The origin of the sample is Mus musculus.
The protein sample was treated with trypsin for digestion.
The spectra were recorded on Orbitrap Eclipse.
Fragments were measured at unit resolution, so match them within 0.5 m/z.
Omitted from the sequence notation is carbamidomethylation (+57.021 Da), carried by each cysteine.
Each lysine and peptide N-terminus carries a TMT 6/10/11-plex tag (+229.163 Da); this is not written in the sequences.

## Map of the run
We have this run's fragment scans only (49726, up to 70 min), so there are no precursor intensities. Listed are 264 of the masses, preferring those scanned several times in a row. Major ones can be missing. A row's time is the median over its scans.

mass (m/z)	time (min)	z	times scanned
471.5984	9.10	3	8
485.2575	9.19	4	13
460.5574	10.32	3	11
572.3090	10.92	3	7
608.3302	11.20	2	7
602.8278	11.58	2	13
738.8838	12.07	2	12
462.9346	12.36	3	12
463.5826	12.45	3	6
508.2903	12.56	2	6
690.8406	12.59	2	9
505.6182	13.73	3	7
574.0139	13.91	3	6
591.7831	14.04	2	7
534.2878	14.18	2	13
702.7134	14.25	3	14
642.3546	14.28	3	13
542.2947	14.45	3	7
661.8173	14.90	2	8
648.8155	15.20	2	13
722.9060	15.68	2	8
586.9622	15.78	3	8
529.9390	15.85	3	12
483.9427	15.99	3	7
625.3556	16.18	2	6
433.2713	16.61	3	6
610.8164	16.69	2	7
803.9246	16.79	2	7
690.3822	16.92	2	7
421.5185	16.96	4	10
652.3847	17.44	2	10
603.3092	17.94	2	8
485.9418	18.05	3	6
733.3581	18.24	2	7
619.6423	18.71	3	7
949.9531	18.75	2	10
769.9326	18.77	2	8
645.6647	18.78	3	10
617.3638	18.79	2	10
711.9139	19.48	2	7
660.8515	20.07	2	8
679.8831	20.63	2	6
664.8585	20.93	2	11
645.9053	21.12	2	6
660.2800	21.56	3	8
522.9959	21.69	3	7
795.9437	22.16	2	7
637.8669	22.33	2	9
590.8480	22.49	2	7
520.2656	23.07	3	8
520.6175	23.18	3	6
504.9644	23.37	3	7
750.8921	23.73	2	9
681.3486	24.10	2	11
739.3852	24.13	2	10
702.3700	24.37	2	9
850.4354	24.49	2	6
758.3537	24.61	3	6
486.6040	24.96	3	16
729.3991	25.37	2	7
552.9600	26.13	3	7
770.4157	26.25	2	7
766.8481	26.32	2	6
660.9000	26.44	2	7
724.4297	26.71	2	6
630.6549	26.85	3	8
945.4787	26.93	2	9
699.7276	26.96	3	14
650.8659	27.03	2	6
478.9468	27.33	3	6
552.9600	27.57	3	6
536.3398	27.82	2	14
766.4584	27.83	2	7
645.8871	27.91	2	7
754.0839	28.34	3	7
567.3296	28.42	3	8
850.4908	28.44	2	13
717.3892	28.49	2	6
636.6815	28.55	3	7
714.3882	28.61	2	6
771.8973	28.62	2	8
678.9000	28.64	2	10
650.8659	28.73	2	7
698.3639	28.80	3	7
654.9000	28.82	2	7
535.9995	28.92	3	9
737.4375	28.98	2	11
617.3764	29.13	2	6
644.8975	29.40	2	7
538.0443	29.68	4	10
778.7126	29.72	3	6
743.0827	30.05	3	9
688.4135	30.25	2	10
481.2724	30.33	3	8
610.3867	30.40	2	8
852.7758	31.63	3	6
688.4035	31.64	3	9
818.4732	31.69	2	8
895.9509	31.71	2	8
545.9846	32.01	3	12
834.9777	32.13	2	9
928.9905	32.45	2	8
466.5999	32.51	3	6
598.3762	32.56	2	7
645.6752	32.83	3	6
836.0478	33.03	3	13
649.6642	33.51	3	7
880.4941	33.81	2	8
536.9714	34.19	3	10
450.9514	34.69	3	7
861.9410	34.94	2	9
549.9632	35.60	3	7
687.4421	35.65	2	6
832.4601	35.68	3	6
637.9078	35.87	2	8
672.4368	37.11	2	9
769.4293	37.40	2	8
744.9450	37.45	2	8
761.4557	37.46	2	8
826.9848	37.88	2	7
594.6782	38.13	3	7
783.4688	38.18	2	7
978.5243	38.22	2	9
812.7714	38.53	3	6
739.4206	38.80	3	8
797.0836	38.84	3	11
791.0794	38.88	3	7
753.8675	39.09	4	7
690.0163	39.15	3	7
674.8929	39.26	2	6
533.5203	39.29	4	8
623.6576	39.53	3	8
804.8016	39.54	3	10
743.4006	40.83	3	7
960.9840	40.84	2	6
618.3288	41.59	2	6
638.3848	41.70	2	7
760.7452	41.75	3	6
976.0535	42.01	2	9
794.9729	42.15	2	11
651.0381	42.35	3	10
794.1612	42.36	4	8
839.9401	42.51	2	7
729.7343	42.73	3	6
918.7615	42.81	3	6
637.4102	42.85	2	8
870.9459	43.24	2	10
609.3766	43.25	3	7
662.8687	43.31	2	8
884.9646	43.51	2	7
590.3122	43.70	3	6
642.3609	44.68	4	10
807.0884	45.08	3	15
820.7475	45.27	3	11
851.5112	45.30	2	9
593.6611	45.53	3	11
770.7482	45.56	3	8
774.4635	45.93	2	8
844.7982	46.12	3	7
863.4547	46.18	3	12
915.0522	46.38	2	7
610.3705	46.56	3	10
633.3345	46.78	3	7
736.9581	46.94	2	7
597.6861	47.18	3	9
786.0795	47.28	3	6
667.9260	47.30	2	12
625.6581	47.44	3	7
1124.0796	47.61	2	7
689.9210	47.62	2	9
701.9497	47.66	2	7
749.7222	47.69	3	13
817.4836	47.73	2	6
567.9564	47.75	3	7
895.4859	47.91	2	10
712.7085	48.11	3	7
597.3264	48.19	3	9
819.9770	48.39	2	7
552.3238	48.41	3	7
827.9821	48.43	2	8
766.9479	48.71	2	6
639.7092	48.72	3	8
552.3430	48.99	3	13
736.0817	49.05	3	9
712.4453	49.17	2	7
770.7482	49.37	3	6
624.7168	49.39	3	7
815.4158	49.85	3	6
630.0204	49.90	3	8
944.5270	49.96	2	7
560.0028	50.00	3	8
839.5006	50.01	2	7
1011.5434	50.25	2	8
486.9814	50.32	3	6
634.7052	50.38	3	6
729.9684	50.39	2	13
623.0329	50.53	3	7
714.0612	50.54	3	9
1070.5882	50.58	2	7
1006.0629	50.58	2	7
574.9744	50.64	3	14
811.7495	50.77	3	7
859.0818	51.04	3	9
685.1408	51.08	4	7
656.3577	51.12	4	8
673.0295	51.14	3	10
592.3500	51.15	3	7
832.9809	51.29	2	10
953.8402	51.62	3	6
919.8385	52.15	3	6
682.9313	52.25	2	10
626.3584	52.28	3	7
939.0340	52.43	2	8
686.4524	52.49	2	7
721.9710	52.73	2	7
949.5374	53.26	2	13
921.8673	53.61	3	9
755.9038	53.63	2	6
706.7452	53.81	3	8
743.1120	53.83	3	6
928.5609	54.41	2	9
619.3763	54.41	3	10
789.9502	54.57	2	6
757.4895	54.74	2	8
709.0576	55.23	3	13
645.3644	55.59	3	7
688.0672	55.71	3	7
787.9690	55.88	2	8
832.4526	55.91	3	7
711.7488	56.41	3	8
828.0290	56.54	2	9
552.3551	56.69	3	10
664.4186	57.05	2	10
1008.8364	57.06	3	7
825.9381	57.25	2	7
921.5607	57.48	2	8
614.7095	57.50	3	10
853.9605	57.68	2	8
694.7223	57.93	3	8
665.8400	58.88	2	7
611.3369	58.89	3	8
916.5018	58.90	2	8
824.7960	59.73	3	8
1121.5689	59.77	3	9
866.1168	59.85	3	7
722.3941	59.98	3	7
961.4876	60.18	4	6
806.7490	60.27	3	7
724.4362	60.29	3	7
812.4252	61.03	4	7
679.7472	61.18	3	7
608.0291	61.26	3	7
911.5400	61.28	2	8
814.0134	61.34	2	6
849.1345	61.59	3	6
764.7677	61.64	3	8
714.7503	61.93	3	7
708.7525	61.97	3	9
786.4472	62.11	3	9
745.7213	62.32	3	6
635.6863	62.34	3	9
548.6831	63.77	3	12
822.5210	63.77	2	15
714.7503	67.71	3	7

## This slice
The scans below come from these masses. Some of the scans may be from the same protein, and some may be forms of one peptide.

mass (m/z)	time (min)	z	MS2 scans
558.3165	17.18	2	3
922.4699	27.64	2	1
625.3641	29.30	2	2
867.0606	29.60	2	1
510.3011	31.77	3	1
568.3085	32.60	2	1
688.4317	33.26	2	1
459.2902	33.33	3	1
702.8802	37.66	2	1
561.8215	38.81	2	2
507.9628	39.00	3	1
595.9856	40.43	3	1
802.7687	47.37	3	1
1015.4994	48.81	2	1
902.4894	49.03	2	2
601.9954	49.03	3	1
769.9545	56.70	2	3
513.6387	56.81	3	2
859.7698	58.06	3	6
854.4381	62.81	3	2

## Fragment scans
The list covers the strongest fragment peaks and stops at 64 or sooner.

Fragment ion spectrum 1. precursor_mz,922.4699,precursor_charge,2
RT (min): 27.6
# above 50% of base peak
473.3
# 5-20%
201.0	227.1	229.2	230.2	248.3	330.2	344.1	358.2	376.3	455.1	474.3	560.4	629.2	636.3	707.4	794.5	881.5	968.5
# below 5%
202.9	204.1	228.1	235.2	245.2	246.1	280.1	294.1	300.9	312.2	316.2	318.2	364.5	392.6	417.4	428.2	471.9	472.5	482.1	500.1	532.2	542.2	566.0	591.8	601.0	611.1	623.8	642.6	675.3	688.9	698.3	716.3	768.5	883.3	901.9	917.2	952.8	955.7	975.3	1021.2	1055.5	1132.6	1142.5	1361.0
Peptide matches:
* NEVPEEQEHM(ox)K: 0.50
From: 1-acyl-sn-glycerol-3-phosphate acyltransferase epsilon (Agpat5, Q9D1E8), if the peptide is right
What each peak is:
b2: 473.3
y1: 376.3
y1-H2O: 358.2
b1: 344.1
b2-H2O: 455.1
b2 iso1: 474.3
a1: 316.2

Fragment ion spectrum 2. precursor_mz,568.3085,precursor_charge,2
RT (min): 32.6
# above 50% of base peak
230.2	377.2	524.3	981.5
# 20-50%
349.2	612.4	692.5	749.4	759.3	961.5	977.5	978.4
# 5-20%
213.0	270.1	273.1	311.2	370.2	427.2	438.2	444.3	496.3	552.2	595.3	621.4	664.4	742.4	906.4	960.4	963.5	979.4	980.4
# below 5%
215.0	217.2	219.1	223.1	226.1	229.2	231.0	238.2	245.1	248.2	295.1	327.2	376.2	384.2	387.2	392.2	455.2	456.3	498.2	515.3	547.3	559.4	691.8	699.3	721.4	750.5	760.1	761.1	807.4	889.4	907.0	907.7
Peptide matches:
* FFPAGPDR: 0.99
From: Protein disulfide-isomerase A2 (Pdia2, D3Z6P0)
What each peak is:
b2: 524.3
b1: 377.2
y6: 612.4
b5: 749.4
y7: 759.3
a1: 349.2
b7: 961.5
b4: 692.5
a2: 496.3
y3-NH3: 370.2
y4-NH3: 427.2
y6-NH3: 595.3
a4: 664.4
y4: 444.3
y7-NH3: 742.4
b3: 621.4
y2-NH3: 273.1
precursor-H2O(2+): 559.4
y5: 515.3
y3: 387.2
a5: 721.4
b5 iso1: 750.5

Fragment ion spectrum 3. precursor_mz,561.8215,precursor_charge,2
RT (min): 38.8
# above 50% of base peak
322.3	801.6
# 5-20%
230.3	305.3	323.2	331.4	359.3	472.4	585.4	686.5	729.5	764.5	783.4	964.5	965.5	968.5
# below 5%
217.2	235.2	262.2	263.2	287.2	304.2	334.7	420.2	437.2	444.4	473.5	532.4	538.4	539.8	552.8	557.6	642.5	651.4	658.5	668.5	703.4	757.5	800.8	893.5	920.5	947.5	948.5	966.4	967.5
Peptide matches:
* ELLTDFR: 0.99
From: Protein disulfide-isomerase A2 (Pdia2, D3Z6P0)
What each peak is:
y2: 322.3
b5: 801.6
b1: 359.3
b2: 472.4
b3: 585.4
y2-NH3: 305.3
b4: 686.5
y6: 764.5
a1: 331.4
b5-H2O: 783.4
a2: 444.4
a3: 557.6
b6: 948.5
b4-H2O: 668.5
y5: 651.4
precursor-H2O(2+): 552.8
b2 iso1: 473.5
y3: 437.2

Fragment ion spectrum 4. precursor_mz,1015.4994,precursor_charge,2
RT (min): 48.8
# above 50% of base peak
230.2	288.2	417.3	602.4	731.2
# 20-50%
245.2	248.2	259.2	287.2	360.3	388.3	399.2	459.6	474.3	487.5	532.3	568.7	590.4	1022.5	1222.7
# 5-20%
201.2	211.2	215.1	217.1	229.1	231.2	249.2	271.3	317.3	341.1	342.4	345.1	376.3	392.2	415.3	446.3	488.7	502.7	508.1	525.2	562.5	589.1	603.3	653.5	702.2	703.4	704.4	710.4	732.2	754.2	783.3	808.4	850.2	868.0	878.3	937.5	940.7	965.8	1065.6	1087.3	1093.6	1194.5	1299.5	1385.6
Peptide matches:
* GTVDEFSGAEYIDELR: 0.99
From: Xaa-Pro aminopeptidase 2 (Xpnpep2, B1AVD1)
What each peak is:
y2: 288.2
y3: 417.3
b4: 602.4
b5: 731.2
b2: 388.3
b8: 1022.5
b10: 1222.7
a2: 360.3
b1: 287.2
a1: 259.2
y4: 532.3
y7: 937.5
b4 iso1: 603.3
y6: 808.4
b9: 1093.6
y11: 1299.5
y9: 1065.6
b6: 878.3
b11: 1385.6
b5 iso1: 732.2

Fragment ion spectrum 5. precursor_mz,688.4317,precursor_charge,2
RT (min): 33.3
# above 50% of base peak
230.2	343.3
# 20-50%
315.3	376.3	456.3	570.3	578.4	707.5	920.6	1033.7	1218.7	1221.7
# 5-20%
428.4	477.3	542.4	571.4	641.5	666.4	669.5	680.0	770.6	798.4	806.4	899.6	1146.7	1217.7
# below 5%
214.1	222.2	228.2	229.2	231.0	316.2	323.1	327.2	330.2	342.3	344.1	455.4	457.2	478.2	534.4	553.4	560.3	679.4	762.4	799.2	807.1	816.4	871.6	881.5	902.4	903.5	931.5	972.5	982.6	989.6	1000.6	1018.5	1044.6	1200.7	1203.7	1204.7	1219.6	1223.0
Peptide matches:
* LINVETTK: 0.99
From: Protein disulfide-isomerase A2 (Pdia2, D3Z6P0)
What each peak is:
b1: 343.3
b3: 570.3
a1: 315.3
y6: 920.6
y3: 578.4
b2: 456.3
y4: 707.5
y7: 1033.7
y1: 376.3
b5: 798.4
b4: 669.5
y2: 477.3
y5: 806.4
a4: 641.5
b6: 899.6
a2: 428.4
a3: 542.4
b3 iso1: 571.4
a5: 770.6
precursor-H2O(2+): 679.4
b7: 1000.6
y6-NH3: 903.5
b2 iso1: 457.2
b7-H2O: 982.6
b6-H2O: 881.5
y2 iso1: 478.2
b3-NH3: 553.4

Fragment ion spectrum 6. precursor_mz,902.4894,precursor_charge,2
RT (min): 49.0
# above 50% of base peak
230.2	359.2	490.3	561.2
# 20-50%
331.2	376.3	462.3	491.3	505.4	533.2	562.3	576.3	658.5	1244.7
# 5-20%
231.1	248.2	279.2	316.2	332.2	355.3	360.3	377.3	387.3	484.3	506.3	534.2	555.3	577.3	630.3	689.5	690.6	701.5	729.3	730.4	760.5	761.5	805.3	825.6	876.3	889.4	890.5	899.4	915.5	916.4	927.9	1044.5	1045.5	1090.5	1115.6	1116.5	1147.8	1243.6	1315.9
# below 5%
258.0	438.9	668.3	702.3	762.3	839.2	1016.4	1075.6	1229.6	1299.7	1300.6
Peptide matches:
* EMAPAWEALAEK: 0.99
From: Protein disulfide-isomerase A2 (Pdia2, D3Z6P0)
What each peak is:
b2: 490.3
b1: 359.2
b3: 561.2
y1: 376.3
a1: 331.2
y3: 576.3
a2: 462.3
y2: 505.4
a3: 533.2
b3 iso1: 562.3
b2 iso1: 491.3
b1 iso1: 360.3
b5: 729.3
y5: 760.5
y4: 689.5
b7: 1044.5
y3 iso1: 577.3
y9: 1243.6
y6: 889.4
a5: 701.5
y2 iso1: 506.3
b6: 915.5
y1 iso1: 377.3
b8: 1115.6
y5 iso1: 761.5
a4: 630.3
y7: 1075.6
b10: 1299.7

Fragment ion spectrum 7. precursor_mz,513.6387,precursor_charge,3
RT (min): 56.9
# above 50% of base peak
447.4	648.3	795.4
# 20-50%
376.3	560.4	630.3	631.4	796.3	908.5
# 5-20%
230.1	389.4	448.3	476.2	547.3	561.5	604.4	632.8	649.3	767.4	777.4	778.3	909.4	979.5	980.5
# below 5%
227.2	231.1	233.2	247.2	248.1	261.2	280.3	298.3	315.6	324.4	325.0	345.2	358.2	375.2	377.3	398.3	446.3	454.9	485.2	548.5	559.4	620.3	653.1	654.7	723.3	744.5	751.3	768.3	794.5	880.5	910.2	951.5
Peptide matches:
* DMATFLALAK: 0.99
From: Protein disulfide-isomerase A2 (Pdia2, D3Z6P0)
What each peak is:
y2: 447.4
b5: 795.4
b4: 648.3
y1: 376.3
y4: 631.4
y3: 560.4
b4-H2O: 630.3
b5 iso1: 796.3
b6: 908.5
y2 iso1: 448.3
b7: 979.5
b3: 547.3
b5-H2O: 777.4
a5: 767.4
b4 iso1: 649.3
b5-H2O(2+): 389.4
b2: 476.2
y3 iso1: 561.5
b7 iso1: 980.5
b5-H2O iso1: 778.3
b6 iso1: 909.4
y1 iso1: 377.3
b1: 345.2
b5(2+): 398.3
y5: 744.5
b6(2+): 454.9
b3 iso1: 548.5
y1-H2O: 358.2

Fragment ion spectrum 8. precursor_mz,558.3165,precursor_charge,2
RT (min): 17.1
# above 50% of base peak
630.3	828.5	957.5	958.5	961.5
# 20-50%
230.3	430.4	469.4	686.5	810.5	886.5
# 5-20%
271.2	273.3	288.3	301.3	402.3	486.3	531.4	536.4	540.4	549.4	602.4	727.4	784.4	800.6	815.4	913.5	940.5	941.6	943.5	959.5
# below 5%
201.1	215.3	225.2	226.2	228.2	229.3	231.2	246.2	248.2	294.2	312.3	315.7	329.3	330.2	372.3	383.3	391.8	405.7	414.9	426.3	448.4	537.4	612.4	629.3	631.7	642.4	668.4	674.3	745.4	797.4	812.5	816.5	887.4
Peptide matches:
* AEEAPTLR: 0.99
From: Protein disulfide-isomerase A2 (Pdia2, D3Z6P0)
What each peak is:
b4: 630.3
b6: 828.5
y4-NH3: 469.4
y6: 686.5
b2: 430.4
b6-H2O: 810.5
y7: 815.4
b1: 301.3
b7: 941.6
y2-NH3: 271.2
y4: 486.3
a3: 531.4
a1: 273.3
precursor-H2O(2+): 549.4
a4: 602.4
a2: 402.3
y5-NH3: 540.4
b5: 727.4
y2: 288.3
b4-H2O: 612.4
y3-NH3: 372.3
y7 iso1: 816.5
y7-H2O: 797.4
y6-H2O: 668.4

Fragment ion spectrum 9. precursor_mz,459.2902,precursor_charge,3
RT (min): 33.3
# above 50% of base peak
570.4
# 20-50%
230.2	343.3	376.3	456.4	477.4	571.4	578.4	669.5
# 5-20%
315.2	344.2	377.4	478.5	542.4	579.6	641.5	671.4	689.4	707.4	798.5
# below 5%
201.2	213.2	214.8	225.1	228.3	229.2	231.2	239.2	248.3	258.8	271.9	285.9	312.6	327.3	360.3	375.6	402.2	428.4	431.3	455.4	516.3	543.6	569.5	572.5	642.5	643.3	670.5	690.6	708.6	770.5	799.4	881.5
The same neutral mass as scan 5, at another charge and at about the same time. Recurring here: that scan's b2, b3, b4, b5, y1, y2, y3 and y4.
Peptide matches:
* LINVETTK: 0.99
From: Protein disulfide-isomerase A2 (Pdia2, D3Z6P0)
What each peak is:
b3: 570.4
y3: 578.4
b2: 456.4
y1: 376.3
b1: 343.3
y2: 477.4
b4: 669.5
b3 iso1: 571.4
a3: 542.4
a4: 641.5
y4-H2O: 689.4
a1: 315.2
y4: 707.4
y3 iso1: 579.6
b5: 798.5
y2 iso1: 478.5
y1 iso1: 377.4
b4 iso1: 670.5
a2: 428.4
b5 iso1: 799.4
y4-H2O iso1: 690.6
y2(2+): 239.2
y4 iso1: 708.6

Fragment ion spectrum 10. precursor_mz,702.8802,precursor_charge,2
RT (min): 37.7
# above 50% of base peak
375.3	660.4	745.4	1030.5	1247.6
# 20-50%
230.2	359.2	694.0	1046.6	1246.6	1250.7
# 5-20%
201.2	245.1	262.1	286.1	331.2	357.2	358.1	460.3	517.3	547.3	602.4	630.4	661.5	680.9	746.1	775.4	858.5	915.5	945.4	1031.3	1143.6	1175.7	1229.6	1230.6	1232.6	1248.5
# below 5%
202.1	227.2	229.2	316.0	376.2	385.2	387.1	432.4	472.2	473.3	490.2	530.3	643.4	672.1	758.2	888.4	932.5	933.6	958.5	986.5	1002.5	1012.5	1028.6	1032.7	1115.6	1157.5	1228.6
Peptide matches:
* ETGLDLGDLSR: 0.99
From: Protein disulfide-isomerase A2 (Pdia2, D3Z6P0)
What each peak is:
y6: 660.4
b5: 745.4
y3: 375.3
b8: 1030.5
b1: 359.2
y10: 1046.6
precursor-H2O(2+): 694.0
a1: 331.2
b3: 517.3
y2-NH3: 245.1
b4: 630.4
y9: 945.4
b2: 460.3
b7: 915.5
b6: 858.5
b9: 1143.6
a4: 602.4
y3-NH3: 358.1
y7: 775.4
y2: 262.1
y3-H2O: 357.2
y5: 547.3
y6 iso1: 661.5
b8-H2O: 1012.5
a2: 432.4
y3 iso1: 376.2
y4: 490.2
y8: 888.4
y6-NH3: 643.4
a9: 1115.6
a8: 1002.5
y5-NH3: 530.3
y4-H2O: 472.2
y10-H2O: 1028.6

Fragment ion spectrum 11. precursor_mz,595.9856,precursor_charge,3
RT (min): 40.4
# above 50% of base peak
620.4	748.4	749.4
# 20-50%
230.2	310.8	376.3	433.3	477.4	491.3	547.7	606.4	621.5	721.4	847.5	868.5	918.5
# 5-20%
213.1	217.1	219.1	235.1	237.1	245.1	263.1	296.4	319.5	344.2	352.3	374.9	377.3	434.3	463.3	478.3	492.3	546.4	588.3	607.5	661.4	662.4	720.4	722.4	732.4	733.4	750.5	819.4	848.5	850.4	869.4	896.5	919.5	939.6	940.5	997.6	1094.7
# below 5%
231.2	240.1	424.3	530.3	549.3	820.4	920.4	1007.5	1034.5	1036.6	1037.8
Peptide matches:
* NFEQVAFDETK: 0.99
From: Protein disulfide-isomerase A2 (Pdia2, D3Z6P0)
What each peak is:
b4: 748.4
b4 iso1: 749.4
b3: 620.4
y4: 721.4
y2: 477.4
y1: 376.3
b2: 491.3
y3: 606.4
b5: 847.5
y5: 868.5
b6: 918.5
b3 iso1: 621.5
y4 iso1: 722.4
b5 iso1: 848.5
b1: 344.2
y5 iso1: 869.4
a4: 720.4
b6 iso1: 919.5
y3 iso1: 607.5
y2 iso1: 478.3
y1 iso1: 377.3
b2 iso1: 492.3
y6: 939.6
y3-H2O: 588.3
y6 iso1: 940.5
a2: 463.3
y5-H2O: 850.4
b5(2+): 424.3

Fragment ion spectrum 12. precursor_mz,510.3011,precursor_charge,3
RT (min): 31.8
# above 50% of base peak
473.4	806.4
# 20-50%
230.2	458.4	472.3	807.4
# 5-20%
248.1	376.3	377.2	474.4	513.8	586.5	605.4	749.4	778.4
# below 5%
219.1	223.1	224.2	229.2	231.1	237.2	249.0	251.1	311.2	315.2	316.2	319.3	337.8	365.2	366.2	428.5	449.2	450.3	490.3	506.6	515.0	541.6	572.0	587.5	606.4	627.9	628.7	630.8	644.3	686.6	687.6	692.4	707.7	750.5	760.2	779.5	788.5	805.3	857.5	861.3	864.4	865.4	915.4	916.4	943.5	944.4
Peptide matches:
* FLDSGGHLPK: 0.99
From: Protein disulfide-isomerase A2 (Pdia2, D3Z6P0)
What each peak is:
y2: 473.4
b6: 806.4
b6 iso1: 807.4
b7(2+) or b2-H2O: 472.3
y1: 376.3
b3: 605.4
y2 iso1: 474.4
b5: 749.4
y3: 586.5
b2: 490.3
b7: 943.5
b3 iso1: 606.4
b4: 692.4
y2(2+): 237.2
y3 iso1: 587.5
b5 iso1: 750.5
b7 iso1: 944.4

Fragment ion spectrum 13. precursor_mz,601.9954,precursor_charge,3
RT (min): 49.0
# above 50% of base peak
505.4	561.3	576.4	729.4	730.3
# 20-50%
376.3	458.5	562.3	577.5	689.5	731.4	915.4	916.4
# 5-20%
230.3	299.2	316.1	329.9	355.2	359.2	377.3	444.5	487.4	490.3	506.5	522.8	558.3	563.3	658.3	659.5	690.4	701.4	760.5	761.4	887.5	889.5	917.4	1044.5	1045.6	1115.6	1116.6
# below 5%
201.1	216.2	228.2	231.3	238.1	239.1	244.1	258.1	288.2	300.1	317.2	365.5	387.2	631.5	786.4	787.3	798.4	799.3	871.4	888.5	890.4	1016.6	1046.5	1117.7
The same neutral mass as scan 6, at another charge and at about the same time. Recurring here: scan 6's b7, b8, y1, y2, y3, y4, y5 and y6.
Peptide matches:
* EMAPAWEALAEK: 0.99
From: Protein disulfide-isomerase A2 (Pdia2, D3Z6P0)
What each peak is:
b5: 729.4
y3: 576.4
b3: 561.3
b5 iso1: 730.3
y2: 505.4
y1: 376.3
b6: 915.4
y3 iso1: 577.5
b6(2+): 458.5
y4: 689.5
b6 iso1: 916.4
b3 iso1: 562.3
y2 iso1: 506.5
b2: 490.3
b7: 1044.5
y5: 760.5
a5: 701.4
b1: 359.2
y4 iso1: 690.4
b7 iso1: 1045.6
b8: 1115.6
y2-H2O: 487.4
b4: 658.3
y6: 889.5
b7(2+): 522.8
y6 iso1: 890.4

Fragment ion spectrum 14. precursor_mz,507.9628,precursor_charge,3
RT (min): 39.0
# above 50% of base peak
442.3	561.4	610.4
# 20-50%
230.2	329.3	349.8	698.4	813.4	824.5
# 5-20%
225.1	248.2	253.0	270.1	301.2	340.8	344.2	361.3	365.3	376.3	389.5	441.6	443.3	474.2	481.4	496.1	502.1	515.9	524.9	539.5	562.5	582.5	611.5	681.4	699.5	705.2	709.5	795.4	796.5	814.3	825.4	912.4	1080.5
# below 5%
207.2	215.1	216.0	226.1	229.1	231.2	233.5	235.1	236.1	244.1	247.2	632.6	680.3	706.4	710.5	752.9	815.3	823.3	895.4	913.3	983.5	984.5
Peptide matches:
* VLPAVDHSIWR: 0.99
From: GDP-fucose transporter 1 (Slc35c1, Q8BLX4)
What each peak is:
b2: 442.3
b4: 610.4
y4: 561.4
y5: 698.4
b1: 329.3
b6: 824.5
y5(2+): 349.8
y6: 813.4
b4 iso1: 611.5
precursor-H2O(3+): 502.1
y3: 474.2
y2-NH3: 344.2
b2 iso1: 443.3
y2: 361.3
b6 iso1: 825.4
y5-H2O(2+): 340.8
y5-NH3: 681.4
a1: 301.2
b8(2+): 524.9
y6 iso1: 814.3
b8-H2O(2+): 515.9
b7(2+): 481.4
b5: 709.5
y4 iso1: 562.5
y5 iso1: 699.5
b3: 539.5
y7: 912.4
y9: 1080.5
y6-H2O: 795.4
y5-H2O: 680.3
b5 iso1: 710.5
y8: 983.5
y7 iso1: 913.3
y8 iso1: 984.5

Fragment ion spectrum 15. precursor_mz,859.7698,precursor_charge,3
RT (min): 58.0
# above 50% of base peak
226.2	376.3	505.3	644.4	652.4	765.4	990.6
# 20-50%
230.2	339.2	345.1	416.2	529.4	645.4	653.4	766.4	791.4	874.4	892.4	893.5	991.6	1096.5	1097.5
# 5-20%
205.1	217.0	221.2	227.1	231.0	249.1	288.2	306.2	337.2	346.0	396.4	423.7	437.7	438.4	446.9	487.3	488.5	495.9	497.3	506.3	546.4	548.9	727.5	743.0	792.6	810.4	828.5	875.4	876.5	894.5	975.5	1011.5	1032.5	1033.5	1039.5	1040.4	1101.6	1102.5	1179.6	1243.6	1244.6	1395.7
Peptide matches:
* DALDM(ox)TFGFTDQPQLFEK: 0.99
From: Protein disulfide-isomerase A2 (Pdia2, D3Z6P0)
What each peak is:
y3: 652.4
b4: 644.4
y6: 990.6
y2: 505.3
y1: 376.3
y4: 765.4
y6 iso1: 991.6
b6: 892.4
b3: 529.4
y3 iso1: 653.4
y5: 893.5
b1: 345.1
b8: 1096.5
b4 iso1: 645.4
b5: 791.4
b2: 416.2
b6-H2O: 874.4
b8 iso1: 1097.5
y4 iso1: 766.4
b7: 1039.5
b8(2+): 548.9
y2 iso1: 506.3
y2-H2O: 487.3
y6(2+): 495.9
b17(2+) or y7-NH3: 1101.6
b7 iso1: 1040.4
b6-H2O iso1: 875.4
a7: 1011.5
y5 iso1: 894.5
b9: 1243.6
b9 iso1: 1244.6

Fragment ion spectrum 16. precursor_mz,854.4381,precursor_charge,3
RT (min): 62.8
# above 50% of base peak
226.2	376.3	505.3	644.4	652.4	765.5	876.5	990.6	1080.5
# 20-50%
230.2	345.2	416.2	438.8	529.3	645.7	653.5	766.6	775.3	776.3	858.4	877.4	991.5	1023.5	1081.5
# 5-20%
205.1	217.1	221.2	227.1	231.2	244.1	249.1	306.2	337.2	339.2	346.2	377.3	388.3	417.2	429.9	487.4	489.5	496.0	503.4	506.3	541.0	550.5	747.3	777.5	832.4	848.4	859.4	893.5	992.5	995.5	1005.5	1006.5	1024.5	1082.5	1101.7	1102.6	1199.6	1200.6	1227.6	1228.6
Compared with scan 15, the neutral mass is about 16.00 Da lighter. Shared peaks include scan 15's b4, y1, y2, y3, y4, y5, y6 and y6(2+). Shifted by that mass, divided by the ion's charge: scan 15's b5 to 775.3, b6 to 876.5, b7 to 1023.5, b8 to 1080.5, b8(2+) to 541.0.
Peptide matches:
* DALDMTFGFTDQPQLFEK: 0.99
From: Protein disulfide-isomerase A2 (Pdia2, D3Z6P0)
What each peak is:
b4: 644.4
y3: 652.4
y6: 990.6
b6: 876.5
y2: 505.3
y1: 376.3
b8: 1080.5
y4: 765.5
y6 iso1: 991.5
b5: 775.3
b6-H2O: 858.4
b8 iso1: 1081.5
b6 iso1: 877.4
y3 iso1: 653.5
b1: 345.2
y4 iso1: 766.6
b3: 529.3
b5 iso1: 776.3
b7: 1023.5
b2: 416.2
y6(2+): 496.0
b6-H2O iso1: 859.4
b7-H2O: 1005.5
y2 iso1: 506.3
b7 iso1: 1024.5
y7-NH3: 1101.7
y5: 893.5
b9: 1227.6
y1 iso1: 377.3
a7: 995.5
a2: 388.3
y7-NH3 iso1: 1102.6
b7-H2O iso1: 1006.5
b8(2+): 541.0
b2 iso1: 417.2
y2-H2O(2+): 244.1

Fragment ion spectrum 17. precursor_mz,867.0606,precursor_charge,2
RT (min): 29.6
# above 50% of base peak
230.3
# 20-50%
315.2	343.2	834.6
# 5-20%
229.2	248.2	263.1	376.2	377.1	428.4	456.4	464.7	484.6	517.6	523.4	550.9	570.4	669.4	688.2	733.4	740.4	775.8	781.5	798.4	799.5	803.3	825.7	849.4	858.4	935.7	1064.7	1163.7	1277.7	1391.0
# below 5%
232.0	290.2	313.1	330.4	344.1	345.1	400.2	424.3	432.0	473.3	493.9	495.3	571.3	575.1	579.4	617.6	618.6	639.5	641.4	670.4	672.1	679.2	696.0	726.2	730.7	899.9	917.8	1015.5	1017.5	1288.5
Against scan 5, this peptide measures about 357.26 Da heavier. Shared peaks include scan 5's b1, b2, b3, b4, b5 and y1. Shifted by that mass: that scan's y2 to 834.6 (y3 here), y3 to 935.7 (y4 here), y4 to 1064.7 (y5 here), y5 to 1163.7 (y6 here), y6 to 1277.7 (y7 here).
Peptide matches:
* LINVETTKK: 0.99
From: Protein disulfide-isomerase A2 (Pdia2, D3Z6P0)
What each peak is:
b1: 343.2
y3: 834.6
a1: 315.2
b3: 570.4
b2: 456.4
y7: 1277.7
b5: 798.4
y1: 376.2
y5: 1064.7
y8: 1391.0
y2: 733.4
y4: 935.7
precursor-H2O(2+): 858.4
b4: 669.4
y6: 1163.7
a2: 428.4
b5-NH3: 781.5
b5 iso1: 799.5
y8(2+): 696.0
y7(2+): 639.5
b3 iso1: 571.3
b4 iso1: 670.4

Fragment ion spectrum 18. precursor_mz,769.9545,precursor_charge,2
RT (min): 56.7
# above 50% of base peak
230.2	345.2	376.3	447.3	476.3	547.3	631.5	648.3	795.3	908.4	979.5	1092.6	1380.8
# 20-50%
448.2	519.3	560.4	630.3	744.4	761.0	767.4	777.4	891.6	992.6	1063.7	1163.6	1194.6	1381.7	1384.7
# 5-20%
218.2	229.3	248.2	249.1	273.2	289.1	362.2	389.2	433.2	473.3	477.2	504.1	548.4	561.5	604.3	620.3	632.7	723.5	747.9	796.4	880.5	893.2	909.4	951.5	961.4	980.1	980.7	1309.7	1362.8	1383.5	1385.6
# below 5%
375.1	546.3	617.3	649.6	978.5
The same neutral mass as scan 7, at another charge and at about the same time. The peaks in common include that scan's b5, b6, b7, y1, y2, y3, y4 and y5.
Peptide matches:
* DMATFLALAK: 0.99
From: Protein disulfide-isomerase A2 (Pdia2, D3Z6P0)
What each peak is:
b6: 908.4
b1: 345.2
b7: 979.5
b5: 795.3
b4: 648.3
y2: 447.3
y1: 376.3
y4: 631.5
b3: 547.3
b2: 476.3
b8: 1092.6
y3: 560.4
y6: 891.6
y5: 744.4
y7: 992.6
b5-H2O: 777.4
b4-H2O: 630.3
precursor-H2O(2+): 761.0
y9: 1194.6
b9: 1163.6
y8: 1063.7
a3: 519.3
a4: 620.3
a6: 880.5
b6 iso1: 909.4
b5 iso1: 796.4
y3 iso1: 561.5
a7: 951.5
b3 iso1: 548.4
b7-H2O: 961.4
b2 iso1: 477.2

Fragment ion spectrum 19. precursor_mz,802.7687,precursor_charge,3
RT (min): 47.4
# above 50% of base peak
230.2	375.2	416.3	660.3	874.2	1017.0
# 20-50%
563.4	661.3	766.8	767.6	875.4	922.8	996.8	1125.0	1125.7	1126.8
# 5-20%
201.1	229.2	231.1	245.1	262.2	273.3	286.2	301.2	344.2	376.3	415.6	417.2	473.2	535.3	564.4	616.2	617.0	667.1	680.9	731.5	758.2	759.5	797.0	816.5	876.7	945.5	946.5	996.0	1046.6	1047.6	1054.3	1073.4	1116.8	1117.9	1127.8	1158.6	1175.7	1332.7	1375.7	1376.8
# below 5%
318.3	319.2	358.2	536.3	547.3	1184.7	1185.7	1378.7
Relative to scan 10, this peptide measures about 1001.54 Da heavier. The peaks in common include that scan's y2, y3, y5, y9 and y10.
Peptide matches:
* ADFPVDKETGLDLGDLSR: 0.99
From: Protein disulfide-isomerase A2 (Pdia2, D3Z6P0)
What each peak is:
b2: 416.3
y14(2+) or b12(2+): 874.2
y3: 375.2
b4 or y6: 660.3
b15(2+): 1017.0
b3: 563.4
y15(2+): 922.8
y12(2+): 766.8
y10: 1046.6
a3: 535.3
b1: 301.2
b2 iso1: 417.2
a1: 273.3
b17(2+): 1116.8
y3 iso1: 376.3
b8(2+): 680.9
y16(2+): 996.0
y2-NH3: 245.1
b5: 759.5
precursor-H2O(3+): 797.0
b11(2+): 816.5
y9: 945.5
b9(2+) or a5: 731.5
y2: 262.2
b3 iso1: 564.4
y10 iso1: 1047.6
y9 iso1: 946.5
y11-NH3: 1158.6
a8: 1332.7
y11: 1175.7
b16(2+): 1073.4
y3-NH3: 358.2
y5: 547.3

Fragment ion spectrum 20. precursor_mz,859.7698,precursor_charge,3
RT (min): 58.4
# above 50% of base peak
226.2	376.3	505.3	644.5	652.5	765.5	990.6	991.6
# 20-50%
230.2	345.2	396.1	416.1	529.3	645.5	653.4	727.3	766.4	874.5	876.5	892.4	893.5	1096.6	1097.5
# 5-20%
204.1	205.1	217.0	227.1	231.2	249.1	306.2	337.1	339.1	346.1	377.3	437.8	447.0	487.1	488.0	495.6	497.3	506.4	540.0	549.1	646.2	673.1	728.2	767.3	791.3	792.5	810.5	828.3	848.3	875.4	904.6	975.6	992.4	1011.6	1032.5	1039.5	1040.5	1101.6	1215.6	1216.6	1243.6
The same precursor as scan 15 and at about the same time. The peaks in common include scan 15's b8, b9, y1, y2, y3, y4, y5 and y6.
Peptide matches:
* DALDM(ox)TFGFTDQPQLFEK: 0.99
From: Protein disulfide-isomerase A2 (Pdia2, D3Z6P0)
What each peak is:
y3: 652.5
b4: 644.5
y6: 990.6
y1: 376.3
y2: 505.3
y6 iso1: 991.6
y4: 765.5
y3 iso1: 653.4
y5: 893.5
b8: 1096.6
b3: 529.3
b6: 892.4
y4 iso1: 766.4
b8 iso1: 1097.5
b1: 345.2
b2: 416.1
y5-NH3: 876.5
b4 iso1: 645.5
b6-H2O: 874.5
b5: 791.3
b17(2+) or y7-NH3: 1101.6
b7: 1039.5
y2 iso1: 506.4
b7 iso1: 1040.5
b6-H2O iso1: 875.4
b9: 1243.6
y1 iso1: 377.3
b10(2+): 673.1

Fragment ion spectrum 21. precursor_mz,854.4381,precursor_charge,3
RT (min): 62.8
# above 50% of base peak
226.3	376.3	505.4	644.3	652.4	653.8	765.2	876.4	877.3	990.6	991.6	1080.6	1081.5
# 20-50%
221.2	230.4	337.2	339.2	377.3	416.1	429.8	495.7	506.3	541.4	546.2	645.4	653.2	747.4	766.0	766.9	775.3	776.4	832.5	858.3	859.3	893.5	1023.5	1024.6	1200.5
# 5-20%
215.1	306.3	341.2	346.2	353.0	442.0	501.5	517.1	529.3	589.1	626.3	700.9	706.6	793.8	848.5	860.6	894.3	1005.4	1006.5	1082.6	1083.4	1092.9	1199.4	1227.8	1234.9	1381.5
The same precursor as scan 16 and at about the same time. Shared peaks include scan 16's b7, b8, y1, y2, y3, y4, y5 and y6.
Peptide matches:
* DALDMTFGFTDQPQLFEK: 0.99
From: Protein disulfide-isomerase A2 (Pdia2, D3Z6P0)
What each peak is:
b4: 644.3
y3: 652.4
y2: 505.4
y6: 990.6
b8: 1080.6
y6 iso1: 991.6
b6: 876.4
y1: 376.3
y4: 765.2
b8 iso1: 1081.5
b4 iso1: 645.4
b5: 775.3
b6-H2O: 858.3
y3 iso1: 653.2
b2: 416.1
y2 iso1: 506.3
y5: 893.5
b7: 1023.5
b5 iso1: 776.4
y4-H2O or a5: 747.4
b3: 529.3
b7-H2O: 1005.4
b4-H2O: 626.3

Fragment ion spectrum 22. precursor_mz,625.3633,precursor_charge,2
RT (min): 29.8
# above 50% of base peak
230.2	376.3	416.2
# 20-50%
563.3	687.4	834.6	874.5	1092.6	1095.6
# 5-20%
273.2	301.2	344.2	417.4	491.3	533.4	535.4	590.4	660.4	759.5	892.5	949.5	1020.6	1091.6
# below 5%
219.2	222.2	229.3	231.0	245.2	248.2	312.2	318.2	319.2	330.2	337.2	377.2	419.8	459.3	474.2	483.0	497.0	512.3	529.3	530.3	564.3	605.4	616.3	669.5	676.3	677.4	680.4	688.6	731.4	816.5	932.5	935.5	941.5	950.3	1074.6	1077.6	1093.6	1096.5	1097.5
Relative to scan 19, the neutral mass is about 1156.57 Da lighter. The peaks in common include scan 19's b1, b2, b3 and b5. Shifted by that mass, divided by the ion's charge: scan 19's y15(2+) to 344.2 (y4(2+) here).
Peptide matches:
* ADFPVDK: 0.99
From: Protein disulfide-isomerase A2 (Pdia2, D3Z6P0)
What each peak is:
b2: 416.2
y1: 376.3
y4: 687.4
y5: 834.6
b3: 563.3
b6: 874.5
y2: 491.3
b1: 301.2
a3: 535.4
a1: 273.2
y6: 949.5
y4(2+): 344.2
b4: 660.4
b5: 759.5
y3: 590.4
precursor-H2O(2+): 616.3
a5: 731.4
y1 iso1: 377.2
b3 iso1: 564.3
y6 iso1: 950.3

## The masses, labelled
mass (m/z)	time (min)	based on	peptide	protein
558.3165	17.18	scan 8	AEEAPTLR	Pdia2
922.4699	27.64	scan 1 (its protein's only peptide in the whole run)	NEVPEEQEHM(ox)K (uncertain)	Agpat5, if the peptide is right (rests on one peptide)
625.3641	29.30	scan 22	ADFPVDK	Pdia2
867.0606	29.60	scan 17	LINVETTKK	Pdia2
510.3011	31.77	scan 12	FLDSGGHLPK	Pdia2
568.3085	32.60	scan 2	FFPAGPDR	Pdia2
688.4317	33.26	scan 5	LINVETTK	Pdia2
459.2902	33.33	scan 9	LINVETTK	Pdia2
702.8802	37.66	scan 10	ETGLDLGDLSR	Pdia2
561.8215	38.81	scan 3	ELLTDFR	Pdia2
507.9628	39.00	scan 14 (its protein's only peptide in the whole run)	VLPAVDHSIWR	Slc35c1 (rests on one peptide)
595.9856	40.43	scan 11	NFEQVAFDETK	Pdia2
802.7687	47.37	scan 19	ADFPVDKETGLDLGDLSR	Pdia2
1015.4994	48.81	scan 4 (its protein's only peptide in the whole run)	GTVDEFSGAEYIDELR	Xpnpep2 (rests on one peptide)
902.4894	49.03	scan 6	EMAPAWEALAEK	Pdia2
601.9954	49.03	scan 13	EMAPAWEALAEK	Pdia2
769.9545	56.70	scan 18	DMATFLALAK	Pdia2
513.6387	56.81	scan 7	DMATFLALAK	Pdia2
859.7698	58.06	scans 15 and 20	DALDM(ox)TFGFTDQPQLFEK	Pdia2
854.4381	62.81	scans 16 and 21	DALDMTFGFTDQPQLFEK	Pdia2

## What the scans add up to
- Scans 2, 3, 5, 6, 7, 8, 9, 10, 11, 12, 13, 15, 16, 17, 18, 19, 20, 21 and 22: 13 peptides of Protein disulfide-isomerase A2 (Pdia2, D3Z6P0). These scans cover residues 189-216, 235-252, 295-301, 333-349, 400-410, 426-437, 469-476 and 493-502 of its 527 residues.